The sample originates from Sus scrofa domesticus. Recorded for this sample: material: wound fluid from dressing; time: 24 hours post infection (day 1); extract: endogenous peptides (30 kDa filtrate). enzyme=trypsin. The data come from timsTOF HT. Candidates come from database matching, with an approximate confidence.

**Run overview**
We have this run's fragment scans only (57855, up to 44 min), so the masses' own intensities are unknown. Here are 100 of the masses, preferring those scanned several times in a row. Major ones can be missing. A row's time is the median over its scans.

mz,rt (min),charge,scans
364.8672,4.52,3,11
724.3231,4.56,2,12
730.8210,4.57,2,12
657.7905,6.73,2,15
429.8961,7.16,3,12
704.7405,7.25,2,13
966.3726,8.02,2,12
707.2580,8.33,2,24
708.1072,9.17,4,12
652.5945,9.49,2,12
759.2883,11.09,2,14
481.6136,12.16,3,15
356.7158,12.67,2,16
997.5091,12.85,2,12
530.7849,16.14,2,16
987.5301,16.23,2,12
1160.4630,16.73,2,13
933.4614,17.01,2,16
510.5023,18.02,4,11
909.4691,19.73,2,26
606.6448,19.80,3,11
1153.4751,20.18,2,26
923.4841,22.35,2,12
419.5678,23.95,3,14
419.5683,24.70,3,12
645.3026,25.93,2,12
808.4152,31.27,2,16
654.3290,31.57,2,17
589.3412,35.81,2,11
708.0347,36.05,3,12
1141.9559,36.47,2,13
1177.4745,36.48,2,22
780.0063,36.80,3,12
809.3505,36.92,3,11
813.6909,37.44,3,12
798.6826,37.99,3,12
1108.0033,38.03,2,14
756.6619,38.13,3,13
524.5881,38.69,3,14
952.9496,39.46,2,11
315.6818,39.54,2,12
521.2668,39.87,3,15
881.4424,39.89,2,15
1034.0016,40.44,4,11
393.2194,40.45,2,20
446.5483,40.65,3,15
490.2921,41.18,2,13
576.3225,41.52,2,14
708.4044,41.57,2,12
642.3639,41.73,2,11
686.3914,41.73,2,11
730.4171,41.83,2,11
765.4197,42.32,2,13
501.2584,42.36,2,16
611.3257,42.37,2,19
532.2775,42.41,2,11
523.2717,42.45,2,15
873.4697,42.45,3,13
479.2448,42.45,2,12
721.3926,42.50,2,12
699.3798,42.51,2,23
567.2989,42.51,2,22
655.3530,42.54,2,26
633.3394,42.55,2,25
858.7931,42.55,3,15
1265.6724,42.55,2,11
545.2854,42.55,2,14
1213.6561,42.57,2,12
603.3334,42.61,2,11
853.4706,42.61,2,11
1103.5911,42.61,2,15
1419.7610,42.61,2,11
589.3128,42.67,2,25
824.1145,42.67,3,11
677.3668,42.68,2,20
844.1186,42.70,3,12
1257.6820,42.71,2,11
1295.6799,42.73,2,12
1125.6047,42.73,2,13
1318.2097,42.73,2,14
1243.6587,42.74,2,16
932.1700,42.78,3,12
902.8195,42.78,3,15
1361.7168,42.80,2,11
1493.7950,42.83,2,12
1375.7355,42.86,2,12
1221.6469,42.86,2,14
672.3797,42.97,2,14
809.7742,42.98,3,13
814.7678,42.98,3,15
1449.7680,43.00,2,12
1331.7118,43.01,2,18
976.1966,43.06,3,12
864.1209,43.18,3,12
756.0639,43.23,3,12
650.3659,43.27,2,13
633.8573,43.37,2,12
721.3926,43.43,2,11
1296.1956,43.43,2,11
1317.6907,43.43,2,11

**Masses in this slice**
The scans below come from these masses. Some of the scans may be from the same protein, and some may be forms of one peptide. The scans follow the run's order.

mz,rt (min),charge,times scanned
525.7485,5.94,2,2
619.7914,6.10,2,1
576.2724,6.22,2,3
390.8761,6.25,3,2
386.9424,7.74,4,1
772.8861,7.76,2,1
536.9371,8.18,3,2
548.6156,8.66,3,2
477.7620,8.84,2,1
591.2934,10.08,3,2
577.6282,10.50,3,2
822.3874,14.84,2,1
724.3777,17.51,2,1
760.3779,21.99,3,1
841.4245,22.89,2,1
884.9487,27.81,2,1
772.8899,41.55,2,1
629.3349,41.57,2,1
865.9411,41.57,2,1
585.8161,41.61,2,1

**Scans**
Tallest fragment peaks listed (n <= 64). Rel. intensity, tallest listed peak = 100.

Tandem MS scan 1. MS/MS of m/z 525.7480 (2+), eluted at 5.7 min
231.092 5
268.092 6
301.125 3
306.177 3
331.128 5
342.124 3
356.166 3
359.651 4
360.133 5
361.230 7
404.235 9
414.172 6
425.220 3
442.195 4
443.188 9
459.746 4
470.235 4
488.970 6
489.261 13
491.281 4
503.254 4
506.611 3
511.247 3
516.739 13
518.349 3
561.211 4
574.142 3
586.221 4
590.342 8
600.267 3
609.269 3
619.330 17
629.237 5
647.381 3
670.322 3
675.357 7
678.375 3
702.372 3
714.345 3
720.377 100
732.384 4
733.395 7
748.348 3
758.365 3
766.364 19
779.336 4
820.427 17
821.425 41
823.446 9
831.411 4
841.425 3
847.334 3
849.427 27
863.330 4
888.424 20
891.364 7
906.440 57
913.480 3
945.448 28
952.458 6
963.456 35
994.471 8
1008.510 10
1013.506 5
Likeliest peptide: SGGETEETLK
Chance of being right: 99%
Source protein: Periostin (POSTN, A0A8D1DPX1)
Assigned peaks: y6 at 720.377 | y8 at 906.440 | y9 at 963.456 | y9-H2O at 945.448 | y7 at 849.427 | y8-H2O at 888.424 | y5 at 619.330 | precursor-H2O 2+ at 516.739 | b4 at 331.128 | y7-H2O at 831.411 | b6 at 561.211 | y6-H2O at 702.372 | y7 2+ at 425.220

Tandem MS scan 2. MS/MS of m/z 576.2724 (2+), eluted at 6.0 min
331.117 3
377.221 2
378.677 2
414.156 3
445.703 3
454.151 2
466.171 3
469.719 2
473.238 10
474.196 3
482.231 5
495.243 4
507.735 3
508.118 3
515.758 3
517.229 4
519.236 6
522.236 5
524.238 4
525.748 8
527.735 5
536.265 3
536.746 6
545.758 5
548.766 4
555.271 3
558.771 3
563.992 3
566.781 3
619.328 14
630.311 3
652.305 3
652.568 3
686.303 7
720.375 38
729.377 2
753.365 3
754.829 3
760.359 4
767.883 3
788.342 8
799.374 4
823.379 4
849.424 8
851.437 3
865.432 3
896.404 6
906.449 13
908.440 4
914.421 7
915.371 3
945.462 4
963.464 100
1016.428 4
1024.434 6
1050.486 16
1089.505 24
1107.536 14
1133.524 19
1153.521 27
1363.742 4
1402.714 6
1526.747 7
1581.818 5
Relative to scan 1, this peptide measures about 101.05 Da heavier. Recurring here: that scan's y5, y6, y7, y8 and y9.
Likeliest peptide: TSGGETEETLK
Chance of being right: 99%
Source protein: Periostin (POSTN, A0A8D1DPX1)
Assigned peaks: y9 at 963.464 | y6 at 720.375 | y10 at 1050.486 | y5 at 619.328 | y8 at 906.449 | y9-H2O 2+ at 473.238 | y7 at 849.424 | y10 2+ at 525.748 | y9 2+ at 482.231 | y10-NH3 2+ at 517.229 | y9-H2O at 945.462 | b5-H2O at 414.156

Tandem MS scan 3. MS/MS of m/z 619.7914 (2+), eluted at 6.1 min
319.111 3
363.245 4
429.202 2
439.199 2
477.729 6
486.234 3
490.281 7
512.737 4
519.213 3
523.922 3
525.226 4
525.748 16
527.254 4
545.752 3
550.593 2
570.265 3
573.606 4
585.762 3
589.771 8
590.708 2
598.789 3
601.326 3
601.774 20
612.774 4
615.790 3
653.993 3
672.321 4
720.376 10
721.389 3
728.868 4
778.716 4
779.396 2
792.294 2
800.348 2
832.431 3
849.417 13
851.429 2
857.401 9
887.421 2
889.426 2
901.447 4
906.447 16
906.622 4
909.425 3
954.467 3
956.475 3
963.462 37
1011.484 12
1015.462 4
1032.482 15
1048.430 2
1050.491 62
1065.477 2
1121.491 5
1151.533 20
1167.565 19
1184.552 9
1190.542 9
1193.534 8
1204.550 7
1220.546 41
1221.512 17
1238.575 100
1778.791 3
Compared with scan 2, this peptide measures about 87.04 Da heavier. Shared peaks include scan 2's y6, y7, y8, y9, y10 and y10 2+.
Likeliest peptide: STSGGETEETLK
Chance of being right: 99%
Source protein: Periostin (POSTN, A0A8D1DPX1)
Assigned peaks: precursor at 1238.575 | y10 at 1050.491 | y9 at 963.462 | y11 at 1151.533 | y10 2+ at 525.748 | y8 at 906.447 | y10-H2O at 1032.482 | y7 at 849.417 | y6 at 720.376 | y4 at 490.281 | y5-H2O at 601.326 | y8-NH3 at 889.426

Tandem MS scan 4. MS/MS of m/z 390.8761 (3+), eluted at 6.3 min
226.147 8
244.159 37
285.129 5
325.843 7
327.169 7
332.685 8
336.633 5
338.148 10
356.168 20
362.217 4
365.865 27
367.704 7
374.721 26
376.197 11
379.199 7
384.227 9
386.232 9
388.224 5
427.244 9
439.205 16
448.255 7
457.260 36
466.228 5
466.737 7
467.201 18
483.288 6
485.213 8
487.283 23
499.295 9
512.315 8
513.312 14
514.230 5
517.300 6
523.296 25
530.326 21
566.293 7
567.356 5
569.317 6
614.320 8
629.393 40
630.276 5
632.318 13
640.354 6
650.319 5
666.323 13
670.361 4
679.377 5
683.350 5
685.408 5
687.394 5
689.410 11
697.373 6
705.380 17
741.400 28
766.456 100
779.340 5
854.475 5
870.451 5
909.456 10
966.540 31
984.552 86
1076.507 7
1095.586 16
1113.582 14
Likeliest peptide: GEAFHVGKTPK
Chance of being right: 99%
Source protein: Alpha-2-HS-glycoprotein (AHSG, P29700)
Assigned peaks: y7 at 766.456 | y9 at 984.552 | y6 at 629.393 | y2 at 244.159 | y8 2+ at 457.260 | y9-H2O at 966.540 | y7-H2O 2+ at 374.721 | y5 at 530.326 | int. AFH at 356.168 | y10-H2O at 1095.586 | y10 at 1113.582 | b9-H2O at 909.456 | int. EAFH at 485.213 | y5-H2O at 512.315 | y8-H2O 2+ at 448.255

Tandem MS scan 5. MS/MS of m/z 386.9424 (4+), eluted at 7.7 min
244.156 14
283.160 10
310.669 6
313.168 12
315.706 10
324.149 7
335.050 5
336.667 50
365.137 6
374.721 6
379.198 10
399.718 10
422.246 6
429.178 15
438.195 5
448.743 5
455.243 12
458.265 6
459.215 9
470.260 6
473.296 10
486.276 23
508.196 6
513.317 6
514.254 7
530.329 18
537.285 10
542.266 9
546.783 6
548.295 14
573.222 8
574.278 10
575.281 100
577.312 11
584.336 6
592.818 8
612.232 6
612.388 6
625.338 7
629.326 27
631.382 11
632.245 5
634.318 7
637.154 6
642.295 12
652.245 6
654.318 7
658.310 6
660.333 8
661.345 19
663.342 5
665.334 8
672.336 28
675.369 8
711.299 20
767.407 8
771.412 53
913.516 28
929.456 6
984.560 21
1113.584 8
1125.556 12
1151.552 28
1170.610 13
Against scan 4, this peptide measures about 374.13 Da heavier. Recurring here: scan 4's y5, y9 and y10.
Likeliest peptide: ESASGEAFHVGKTPK
Chance of being right: 55%
Source protein: Alpha-2-HS-glycoprotein (AHSG, P29700), if the peptide is right
Assigned peaks: y8 at 913.516 | y12 2+ at 629.326 | y9 at 984.560 | y5 at 530.329 | y10-H2O 2+ at 548.295 | y11 at 1170.610 | b13-H2O 2+ at 642.295 | y4 at 473.296 | y10 at 1113.584 | y7-H2O 2+ at 374.721 | b7 at 632.245 | y8-NH3 2+ at 448.743

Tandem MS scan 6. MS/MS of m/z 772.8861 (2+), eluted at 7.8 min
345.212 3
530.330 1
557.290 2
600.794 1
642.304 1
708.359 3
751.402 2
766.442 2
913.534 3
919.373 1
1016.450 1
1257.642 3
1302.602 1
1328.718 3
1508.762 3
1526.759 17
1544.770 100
Likeliest peptide: ESASGEAFHVGKTPK
Chance of being right: 90%
Source protein: Alpha-2-HS-glycoprotein (AHSG, P29700)
Assigned peaks: precursor at 1544.770 | y13 at 1328.718 | y8 at 913.534 | y12 at 1257.642 | y14 2+ at 708.359 | y3 at 345.212 | y7 at 766.442 | y5 at 530.330 | b13-H2O 2+ at 642.304 | b12 2+ at 600.794

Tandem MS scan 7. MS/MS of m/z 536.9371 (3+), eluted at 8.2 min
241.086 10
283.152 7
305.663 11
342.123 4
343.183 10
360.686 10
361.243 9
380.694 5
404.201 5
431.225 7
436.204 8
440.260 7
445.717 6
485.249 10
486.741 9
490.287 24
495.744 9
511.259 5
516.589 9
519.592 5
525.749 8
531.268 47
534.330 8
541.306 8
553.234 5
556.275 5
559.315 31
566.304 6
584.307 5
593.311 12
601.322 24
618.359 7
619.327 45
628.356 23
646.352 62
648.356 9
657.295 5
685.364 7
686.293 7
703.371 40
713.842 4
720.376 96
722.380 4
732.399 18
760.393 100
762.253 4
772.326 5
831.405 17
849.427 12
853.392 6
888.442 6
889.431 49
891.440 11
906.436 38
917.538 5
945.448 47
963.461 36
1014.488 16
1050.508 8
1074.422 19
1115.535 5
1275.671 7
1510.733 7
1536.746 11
Relative to scan 3, the neutral mass is about 370.22 Da heavier. Recurring here: that scan's y4, y6, y7, y8, y9 and y10 2+.
Likeliest peptide: TRISTSGGETEETLK
Chance of being right: 99%
Source protein: Periostin (POSTN, A0A8D1DPX1)
Assigned peaks: b8 at 760.393 | y6 at 720.376 | b6 at 646.352 | b9 at 889.431 | y9-H2O at 945.448 | precursor-NH3 3+ at 531.268 | y5 at 619.327 | b7 at 703.371 | y8 at 906.436 | y9 at 963.461 | b5 at 559.315 | y4 at 490.287 | y5-H2O at 601.322 | a8 at 732.399 | y7-H2O at 831.405 | y7 at 849.427 | b7-H2O 2+ at 343.183 | y6 2+ at 360.686 | b10-H2O 2+ at 486.741 | y3 at 361.243 | b10 2+ at 495.744 | y10 2+ at 525.749 | b5-H2O at 541.306 | b7-H2O at 685.364 | b4-H2O at 440.260 | a6 at 618.359 | b8 2+ at 380.694

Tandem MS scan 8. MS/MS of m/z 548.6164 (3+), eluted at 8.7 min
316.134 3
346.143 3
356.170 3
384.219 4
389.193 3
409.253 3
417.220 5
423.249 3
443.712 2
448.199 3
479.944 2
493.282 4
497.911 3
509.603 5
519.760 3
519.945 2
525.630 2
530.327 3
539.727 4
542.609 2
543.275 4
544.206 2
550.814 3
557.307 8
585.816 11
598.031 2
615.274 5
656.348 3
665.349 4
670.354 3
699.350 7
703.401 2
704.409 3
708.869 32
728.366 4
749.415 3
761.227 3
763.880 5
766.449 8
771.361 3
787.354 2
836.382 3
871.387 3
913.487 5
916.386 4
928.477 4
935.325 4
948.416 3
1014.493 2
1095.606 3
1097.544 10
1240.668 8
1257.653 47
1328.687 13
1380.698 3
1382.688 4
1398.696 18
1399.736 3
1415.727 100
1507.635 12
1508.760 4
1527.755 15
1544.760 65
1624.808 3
Relative to scan 6, this peptide measures about 99.07 Da heavier. Shared peaks include scan 6's y5, y7 and y12.
Likeliest peptide: VESASGEAFHVGKTPK
Chance of being right: 95%
Source protein: Alpha-2-HS-glycoprotein (AHSG, P29700)
Assigned peaks: y14 at 1415.727 | y15 at 1544.760 | y12 at 1257.653 | y14-NH3 at 1398.696 | y15-NH3 at 1527.755 | y13 at 1328.687 | y11 2+ at 585.816 | y7 at 766.449 | y10 2+ at 557.307 | y14-H2O 2+ at 699.350 | y15-H2O 2+ at 763.880 | int. AFH at 356.170 | y10-H2O at 1095.606 | y5 at 530.327 | precursor-H2O 3+ at 542.609

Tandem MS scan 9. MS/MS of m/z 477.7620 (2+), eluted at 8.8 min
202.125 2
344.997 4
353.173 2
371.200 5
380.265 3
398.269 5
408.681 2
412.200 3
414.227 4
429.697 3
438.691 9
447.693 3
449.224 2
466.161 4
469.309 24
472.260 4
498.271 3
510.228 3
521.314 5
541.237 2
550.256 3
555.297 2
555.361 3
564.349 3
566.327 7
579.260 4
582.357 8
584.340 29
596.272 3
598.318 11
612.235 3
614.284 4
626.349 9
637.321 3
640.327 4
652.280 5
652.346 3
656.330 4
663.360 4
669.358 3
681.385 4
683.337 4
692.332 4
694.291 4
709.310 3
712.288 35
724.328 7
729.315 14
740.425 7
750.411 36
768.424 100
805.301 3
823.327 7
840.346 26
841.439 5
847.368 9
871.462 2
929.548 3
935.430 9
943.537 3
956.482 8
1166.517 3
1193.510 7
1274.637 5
Likeliest peptide: LGKVADPSPA
Chance of being right: 99%
Source protein: Serpin domain-containing protein (LOC106504545, F1SCC9)
Assigned peaks: b8 at 768.424 | b8-H2O at 750.411 | b6 at 584.340 | b5 at 469.309 | b6-H2O at 566.327 | a8 at 740.425 | b4 at 398.269 | y9 at 841.439 | y7 at 656.330 | b7 at 681.385 | b4-H2O at 380.265

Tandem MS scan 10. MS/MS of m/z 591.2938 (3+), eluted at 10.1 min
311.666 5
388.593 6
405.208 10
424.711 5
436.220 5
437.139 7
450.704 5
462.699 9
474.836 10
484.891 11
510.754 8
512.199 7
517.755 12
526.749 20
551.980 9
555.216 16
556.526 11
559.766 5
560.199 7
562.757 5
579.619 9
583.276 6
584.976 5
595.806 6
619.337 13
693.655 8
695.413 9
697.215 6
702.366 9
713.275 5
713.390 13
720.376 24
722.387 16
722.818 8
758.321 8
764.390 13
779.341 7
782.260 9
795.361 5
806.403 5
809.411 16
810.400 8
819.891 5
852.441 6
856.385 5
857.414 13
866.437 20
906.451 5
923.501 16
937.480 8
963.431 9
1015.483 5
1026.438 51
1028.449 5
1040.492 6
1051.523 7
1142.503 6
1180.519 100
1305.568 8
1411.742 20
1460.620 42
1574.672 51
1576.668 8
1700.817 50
Relative to scan 7, this peptide measures about 163.07 Da heavier. The peaks in common include scan 7's y5, y6 and y8. Moved by the same mass: scan 7's b5 to 722.387 (b6 here), b6 to 809.411 (b7 here), b7 to 866.437 (b8 here).
Likeliest peptide: YTRISTSGGETEETLK
Chance of being right: 90%
Source protein: Periostin (POSTN, A0A8D1DPX1)
Assigned peaks: y6 at 720.376 | b8 at 866.437 | b10 2+ at 526.749 | b6 at 722.387 | b7 at 809.411 | y5 at 619.337 | b10-H2O 2+ at 517.755 | b7 2+ at 405.208 | y6-H2O at 702.366 | y8 at 906.451 | b8-H2O 2+ at 424.711

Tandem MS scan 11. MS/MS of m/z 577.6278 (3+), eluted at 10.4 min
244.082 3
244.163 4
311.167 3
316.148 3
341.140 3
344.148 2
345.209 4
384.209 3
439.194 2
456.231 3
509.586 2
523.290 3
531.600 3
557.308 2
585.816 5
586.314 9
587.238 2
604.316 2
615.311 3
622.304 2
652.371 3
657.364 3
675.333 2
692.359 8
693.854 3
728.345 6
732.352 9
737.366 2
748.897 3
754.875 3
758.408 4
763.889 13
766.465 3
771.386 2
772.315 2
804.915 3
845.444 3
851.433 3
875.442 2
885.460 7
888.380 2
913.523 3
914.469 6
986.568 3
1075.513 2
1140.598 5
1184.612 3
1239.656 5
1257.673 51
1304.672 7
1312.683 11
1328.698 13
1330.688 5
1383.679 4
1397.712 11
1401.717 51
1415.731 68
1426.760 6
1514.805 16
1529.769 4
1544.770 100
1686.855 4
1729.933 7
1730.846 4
Against scan 8, this peptide measures about 87.03 Da heavier. Shared peaks include scan 8's y7, y10 2+, y11 2+, y12, y13, y14 and y15.
Likeliest peptide: SVESASGEAFHVGKTPK
Chance of being right: 99%
Source protein: Alpha-2-HS-glycoprotein (AHSG, P29700)
Assigned peaks: y15 at 1544.770 | y14 at 1415.731 | y12 at 1257.673 | y13 at 1328.698 | y15-H2O 2+ at 763.889 | y14-H2O at 1397.712 | y11 2+ at 585.816 | y12-H2O at 1239.656 | y3 at 345.209 | y2 at 244.163 | y7 at 766.465 | y8 at 913.523 | b3 at 316.148 | y10 2+ at 557.308

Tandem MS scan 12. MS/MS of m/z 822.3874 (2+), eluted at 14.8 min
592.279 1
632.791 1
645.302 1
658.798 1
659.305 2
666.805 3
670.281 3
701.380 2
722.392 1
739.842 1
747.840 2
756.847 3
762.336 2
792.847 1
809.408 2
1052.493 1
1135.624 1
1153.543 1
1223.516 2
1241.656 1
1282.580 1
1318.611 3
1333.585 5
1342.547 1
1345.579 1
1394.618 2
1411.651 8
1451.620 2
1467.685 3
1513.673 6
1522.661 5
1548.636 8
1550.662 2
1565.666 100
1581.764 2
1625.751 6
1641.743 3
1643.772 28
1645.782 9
Against scan 10, the neutral mass is about 128.10 Da lighter. Shared peaks include that scan's b6 and b7. Moved by the same mass: that scan's y6 to 592.279 (y5 here).
Likeliest peptide: YTRISTSGGETEETL
Chance of being right: 90%
Source protein: Periostin (POSTN, A0A8D1DPX1)
Assigned peaks: precursor at 1643.772 | b13 at 1411.651 | b14 2+ at 756.847 | b7 at 809.408 | b13-NH3 at 1394.618 | b14-H2O 2+ at 747.840 | b10 at 1052.493 | b12-H2O 2+ at 632.791 | b11 at 1153.543 | y5 at 592.279 | b6 at 722.392 | b12 at 1282.580

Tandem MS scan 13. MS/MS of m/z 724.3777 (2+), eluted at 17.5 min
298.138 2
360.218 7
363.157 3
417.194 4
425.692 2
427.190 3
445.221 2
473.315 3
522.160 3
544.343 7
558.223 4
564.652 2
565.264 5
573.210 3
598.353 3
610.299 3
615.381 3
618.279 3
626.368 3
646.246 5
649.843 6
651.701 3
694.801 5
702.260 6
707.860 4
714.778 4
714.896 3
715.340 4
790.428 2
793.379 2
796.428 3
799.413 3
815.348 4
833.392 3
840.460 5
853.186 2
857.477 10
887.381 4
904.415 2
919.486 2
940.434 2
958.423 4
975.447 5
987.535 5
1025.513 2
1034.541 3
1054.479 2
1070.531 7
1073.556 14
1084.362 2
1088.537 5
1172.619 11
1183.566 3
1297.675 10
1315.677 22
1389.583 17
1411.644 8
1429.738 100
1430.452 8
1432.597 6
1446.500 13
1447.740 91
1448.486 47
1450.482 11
Likeliest peptide: QFVSENQAALKVN
Chance of being right: 99%
Source protein: NmrA-like family domain-containing protein 1 (LOC110256379, A0A8D1A0W0)
Assigned peaks: precursor at 1447.740 | b12 at 1315.677 | y10 at 1073.556 | y11 at 1172.619 | y8 at 857.477 | b12-H2O at 1297.675 | y5 at 544.343 | b10-H2O at 1070.531 | y3 at 360.218 | b12-NH3 2+ at 649.843 | b9 at 975.447 | y8-NH3 at 840.460 | b10 at 1088.537 | b8-NH3 at 887.381 | b9-NH3 at 958.423 | y6 at 615.381 | y4 at 473.315 | y6-NH3 at 598.353 | b7 at 833.392 | b8 at 904.415

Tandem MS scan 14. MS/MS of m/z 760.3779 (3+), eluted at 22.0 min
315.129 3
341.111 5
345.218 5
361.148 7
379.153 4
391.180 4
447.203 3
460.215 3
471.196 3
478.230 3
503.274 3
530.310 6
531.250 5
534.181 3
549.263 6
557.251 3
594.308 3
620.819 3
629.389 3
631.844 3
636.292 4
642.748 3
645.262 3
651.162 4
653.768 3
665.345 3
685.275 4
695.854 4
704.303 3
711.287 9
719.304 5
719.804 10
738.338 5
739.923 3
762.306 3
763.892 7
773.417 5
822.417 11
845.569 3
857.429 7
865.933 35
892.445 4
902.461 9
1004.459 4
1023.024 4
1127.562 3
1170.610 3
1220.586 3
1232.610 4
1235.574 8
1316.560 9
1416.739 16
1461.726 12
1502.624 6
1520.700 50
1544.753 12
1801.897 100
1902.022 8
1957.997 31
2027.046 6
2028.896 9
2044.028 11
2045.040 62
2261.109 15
Likeliest peptide: SFSGVASVESASGEAFHVGKTPK
Chance of being right: 90%
Source protein: Alpha-2-HS-glycoprotein (AHSG, P29700)
Assigned peaks: y18 at 1801.897 | y21 at 2045.040 | y17 2+ at 865.933 | y20 at 1957.997 | y15 at 1544.753 | y16 2+ at 822.417 | y17-NH3 2+ at 857.429 | y15-H2O 2+ at 763.892 | b4-H2O at 361.148 | y21-H2O at 2027.046 | b6 at 549.263 | b6-H2O at 531.250 | y3 at 345.218 | y21 2+ at 1023.024 | y18-H2O 2+ at 892.445 | b11-H2O at 1004.459 | b4 at 379.153 | b7 at 636.292 | y6 at 629.389 | b5 at 478.230 | y12-NH3 2+ at 620.819 | b5-H2O at 460.215 | y11 at 1170.610

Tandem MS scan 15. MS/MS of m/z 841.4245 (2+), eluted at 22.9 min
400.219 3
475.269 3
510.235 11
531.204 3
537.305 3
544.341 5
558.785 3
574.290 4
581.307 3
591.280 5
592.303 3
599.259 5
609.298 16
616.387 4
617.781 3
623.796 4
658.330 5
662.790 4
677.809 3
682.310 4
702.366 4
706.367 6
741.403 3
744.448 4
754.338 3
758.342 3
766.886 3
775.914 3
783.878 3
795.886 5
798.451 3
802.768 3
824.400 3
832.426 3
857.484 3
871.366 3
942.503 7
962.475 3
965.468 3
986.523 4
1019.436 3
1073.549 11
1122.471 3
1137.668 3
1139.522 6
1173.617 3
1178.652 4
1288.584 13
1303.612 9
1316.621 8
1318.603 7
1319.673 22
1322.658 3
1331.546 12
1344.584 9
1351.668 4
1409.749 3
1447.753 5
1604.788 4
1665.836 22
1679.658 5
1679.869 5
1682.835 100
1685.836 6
Against scan 13, this peptide measures about 234.09 Da heavier. Shared peaks include that scan's y5, y8 and y10. Moved by the same mass: that scan's b10 to 1322.658 (b12 here).
Likeliest peptide: FSQFVSENQAALKVN
Chance of being right: 99%
Source protein: NmrA-like family domain-containing protein 1 (LOC110256379, A0A8D1A0W0)
Assigned peaks: y12 at 1319.673 | b5 at 609.298 | y10 at 1073.549 | b4 at 510.235 | y13 at 1447.753 | y5 at 544.341 | y9 at 986.523 | a5 at 581.307 | precursor-H2O 2+ at 832.426 | y8 at 857.484 | b14-NH3 2+ at 766.886 | b12 at 1322.658

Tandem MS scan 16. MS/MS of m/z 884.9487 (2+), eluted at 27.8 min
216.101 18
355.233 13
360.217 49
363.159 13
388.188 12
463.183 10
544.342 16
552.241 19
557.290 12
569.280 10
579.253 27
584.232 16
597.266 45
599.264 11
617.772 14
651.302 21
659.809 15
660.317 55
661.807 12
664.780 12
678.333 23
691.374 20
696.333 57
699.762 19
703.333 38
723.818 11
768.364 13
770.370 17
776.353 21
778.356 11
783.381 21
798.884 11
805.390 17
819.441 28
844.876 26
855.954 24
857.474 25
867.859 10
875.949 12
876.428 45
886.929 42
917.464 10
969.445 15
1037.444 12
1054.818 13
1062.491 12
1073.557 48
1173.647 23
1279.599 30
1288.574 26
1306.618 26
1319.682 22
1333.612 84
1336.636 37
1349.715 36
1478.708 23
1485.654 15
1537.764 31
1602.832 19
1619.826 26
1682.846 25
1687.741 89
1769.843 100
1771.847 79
Relative to scan 15, the neutral mass is about 87.05 Da heavier. The peaks in common include scan 15's y5, y8, y10 and y12. Moved by the same mass: that scan's b5 to 696.333 (b6 here).
Likeliest peptide: SFSQFVSENQAALKVN
Chance of being right: 98%
Source protein: NmrA-like family domain-containing protein 1 (LOC110256379, A0A8D1A0W0)
Assigned peaks: b6 at 696.333 | y3 at 360.217 | y10 at 1073.557 | b5 at 597.266 | precursor-NH3 2+ at 876.428 | b14 at 1537.764 | b5-H2O at 579.253 | b15-NH3 at 1619.826 | y8 at 857.474 | b6-H2O at 678.333 | y12 at 1319.682 | y5 at 544.342 | precursor-H2O 2+ at 875.949

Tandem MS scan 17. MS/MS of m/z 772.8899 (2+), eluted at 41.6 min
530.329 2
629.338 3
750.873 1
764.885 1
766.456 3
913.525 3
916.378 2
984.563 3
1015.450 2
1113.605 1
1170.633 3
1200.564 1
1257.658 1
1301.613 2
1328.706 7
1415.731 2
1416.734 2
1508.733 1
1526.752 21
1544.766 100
Same precursor as scan 6, but 34 min later. Shared peaks include scan 6's y5, y7, y8, y12 and y13.
Likeliest peptide: ESASGEAFHVGKTPK
Chance of being right: 99%
Source protein: Alpha-2-HS-glycoprotein (AHSG, P29700)
Assigned peaks: precursor at 1544.766 | y13 at 1328.706 | y12 2+ at 629.338 | y7 at 766.456 | y11 at 1170.633 | y8 at 913.525 | y9 at 984.563 | y14 M+1 at 1416.734 | y5 at 530.329 | y14 at 1415.731 | b13 at 1301.613 | b9 at 916.378 | b10 at 1015.450 | b12 at 1200.564 | y12 at 1257.658 | y10 at 1113.605

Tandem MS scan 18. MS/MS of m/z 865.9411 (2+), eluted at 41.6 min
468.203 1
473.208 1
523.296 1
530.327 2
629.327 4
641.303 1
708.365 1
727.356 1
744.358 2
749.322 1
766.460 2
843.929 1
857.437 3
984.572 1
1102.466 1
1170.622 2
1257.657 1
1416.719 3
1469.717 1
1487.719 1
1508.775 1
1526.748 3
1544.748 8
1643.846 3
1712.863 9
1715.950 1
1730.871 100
The same neutral mass as scan 11, in a different charge state, but 31 min later. Shared peaks include that scan's y7, y12 and y15.
Likeliest peptide: SVESASGEAFHVGKTPK
Chance of being right: 99%
Source protein: Alpha-2-HS-glycoprotein (AHSG, P29700)
Assigned peaks: precursor at 1730.871 | y15 at 1544.748 | y12 2+ at 629.327 | precursor-NH3 2+ at 857.437 | y16 at 1643.846 | y15-H2O at 1526.748 | y5 at 530.327 | b15 2+ at 744.358 | y11 at 1170.622 | y7 at 766.460 | y9 at 984.572 | b15 at 1487.719 | b15-H2O at 1469.717 | y14 2+ at 708.365 | b11 at 1102.466 | y12 at 1257.657

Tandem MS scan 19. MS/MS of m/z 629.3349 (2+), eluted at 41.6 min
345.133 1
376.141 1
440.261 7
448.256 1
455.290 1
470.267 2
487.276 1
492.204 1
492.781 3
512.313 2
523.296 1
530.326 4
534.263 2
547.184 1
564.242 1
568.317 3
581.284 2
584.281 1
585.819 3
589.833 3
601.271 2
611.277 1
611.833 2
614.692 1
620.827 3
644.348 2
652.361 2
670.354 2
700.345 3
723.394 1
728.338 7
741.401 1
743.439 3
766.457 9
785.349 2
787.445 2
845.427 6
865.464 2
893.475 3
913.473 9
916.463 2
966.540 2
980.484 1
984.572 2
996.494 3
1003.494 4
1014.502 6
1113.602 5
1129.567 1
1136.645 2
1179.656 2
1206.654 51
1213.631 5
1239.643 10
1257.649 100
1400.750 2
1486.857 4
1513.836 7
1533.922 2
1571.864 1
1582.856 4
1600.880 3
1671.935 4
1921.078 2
Relative to scan 4, the neutral mass is about 87.05 Da heavier. The peaks in common include scan 4's y5, y7, y9 and y10.
Likeliest peptide: SGEAFHVGKTPK
Chance of being right: 99%
Source protein: Alpha-2-HS-glycoprotein (AHSG, P29700)
Assigned peaks: precursor at 1257.649 | y7 at 766.457 | b7 at 728.338 | b10 at 1014.502 | y10 at 1113.602 | y5 at 530.326 | y9 2+ at 492.781 | y11 2+ at 585.819 | precursor-NH3 2+ at 620.827 | a7 at 700.345 | b10-H2O at 996.494 | y9-H2O at 966.540 | b8 at 785.349 | y9 at 984.572 | y5-H2O at 512.313 | b5 at 492.204 | y8-H2O 2+ at 448.256 | y4-H2O at 455.290

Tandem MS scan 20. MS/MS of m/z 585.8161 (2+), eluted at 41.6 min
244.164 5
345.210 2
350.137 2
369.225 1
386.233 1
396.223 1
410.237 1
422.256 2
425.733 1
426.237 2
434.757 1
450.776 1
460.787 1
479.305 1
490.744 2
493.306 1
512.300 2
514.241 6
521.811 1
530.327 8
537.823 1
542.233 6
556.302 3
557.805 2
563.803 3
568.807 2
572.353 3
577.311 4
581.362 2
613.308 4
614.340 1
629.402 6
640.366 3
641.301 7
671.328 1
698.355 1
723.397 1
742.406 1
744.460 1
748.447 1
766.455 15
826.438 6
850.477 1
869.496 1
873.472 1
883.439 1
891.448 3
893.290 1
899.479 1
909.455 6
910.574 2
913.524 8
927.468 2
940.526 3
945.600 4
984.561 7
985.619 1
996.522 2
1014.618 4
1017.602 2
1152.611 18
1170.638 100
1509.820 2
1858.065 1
Same neutral mass as scan 4, in a different charge state, but 35 min later. The peaks in common include that scan's y2, y5, y6, y7 and y9.
Likeliest peptide: GEAFHVGKTPK
Chance of being right: 99%
Source protein: Alpha-2-HS-glycoprotein (AHSG, P29700)
Assigned peaks: y7 at 766.455 | y8 at 913.524 | y5 at 530.327 | y9 at 984.561 | b6 at 641.301 | y6 at 629.402 | b5 at 542.233 | a5 at 514.241 | b9-H2O at 909.455 | y2 at 244.164 | a6 at 613.308 | y3 at 345.210 | b9 at 927.468 | y7-H2O at 748.447

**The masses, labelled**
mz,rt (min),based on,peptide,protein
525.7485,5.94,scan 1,SGGETEETLK,POSTN
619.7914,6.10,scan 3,STSGGETEETLK,POSTN
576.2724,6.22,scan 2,TSGGETEETLK,POSTN
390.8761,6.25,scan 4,GEAFHVGKTPK,AHSG
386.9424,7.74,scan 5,ESASGEAFHVGKTPK (uncertain),"AHSG, if the peptide is right"
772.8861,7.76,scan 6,ESASGEAFHVGKTPK,AHSG
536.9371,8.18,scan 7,TRISTSGGETEETLK,POSTN
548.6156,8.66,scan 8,VESASGEAFHVGKTPK,AHSG
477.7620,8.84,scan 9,LGKVADPSPA,Serpin domain-containing protein (F1SCC9)
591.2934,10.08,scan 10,YTRISTSGGETEETLK,POSTN
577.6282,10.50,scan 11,SVESASGEAFHVGKTPK,AHSG
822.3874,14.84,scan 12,YTRISTSGGETEETL,POSTN
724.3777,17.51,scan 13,QFVSENQAALKVN,NmrA-like family domain-containing protein 1 (A0A8D1A0W0)
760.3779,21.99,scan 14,SFSGVASVESASGEAFHVGKTPK,AHSG
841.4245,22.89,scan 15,FSQFVSENQAALKVN,NmrA-like family domain-containing protein 1 (A0A8D1A0W0)
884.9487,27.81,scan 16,SFSQFVSENQAALKVN,NmrA-like family domain-containing protein 1 (A0A8D1A0W0)
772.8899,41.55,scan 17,ESASGEAFHVGKTPK,AHSG
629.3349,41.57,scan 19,SGEAFHVGKTPK,AHSG
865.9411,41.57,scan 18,SVESASGEAFHVGKTPK,AHSG
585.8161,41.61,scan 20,GEAFHVGKTPK,AHSG

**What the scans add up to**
- Scans 1, 2, 3, 7, 10 and 12: 6 peptides of Periostin (POSTN, A0A8D1DPX1). These scans cover residues 762-777 of its 902 residues.
- Scans 4, 6, 8, 11, 14, 17, 18, 19 and 20: 6 peptides of Alpha-2-HS-glycoprotein (AHSG, P29700). These scans cover residues 312-334 of its 362 residues. Scan 5 may belong here too.
- Scans 13, 15 and 16: 3 peptides of NmrA-like family domain-containing protein 1 (LOC110256379, A0A8D1A0W0). These scans cover residues 284-299 of its 299 residues.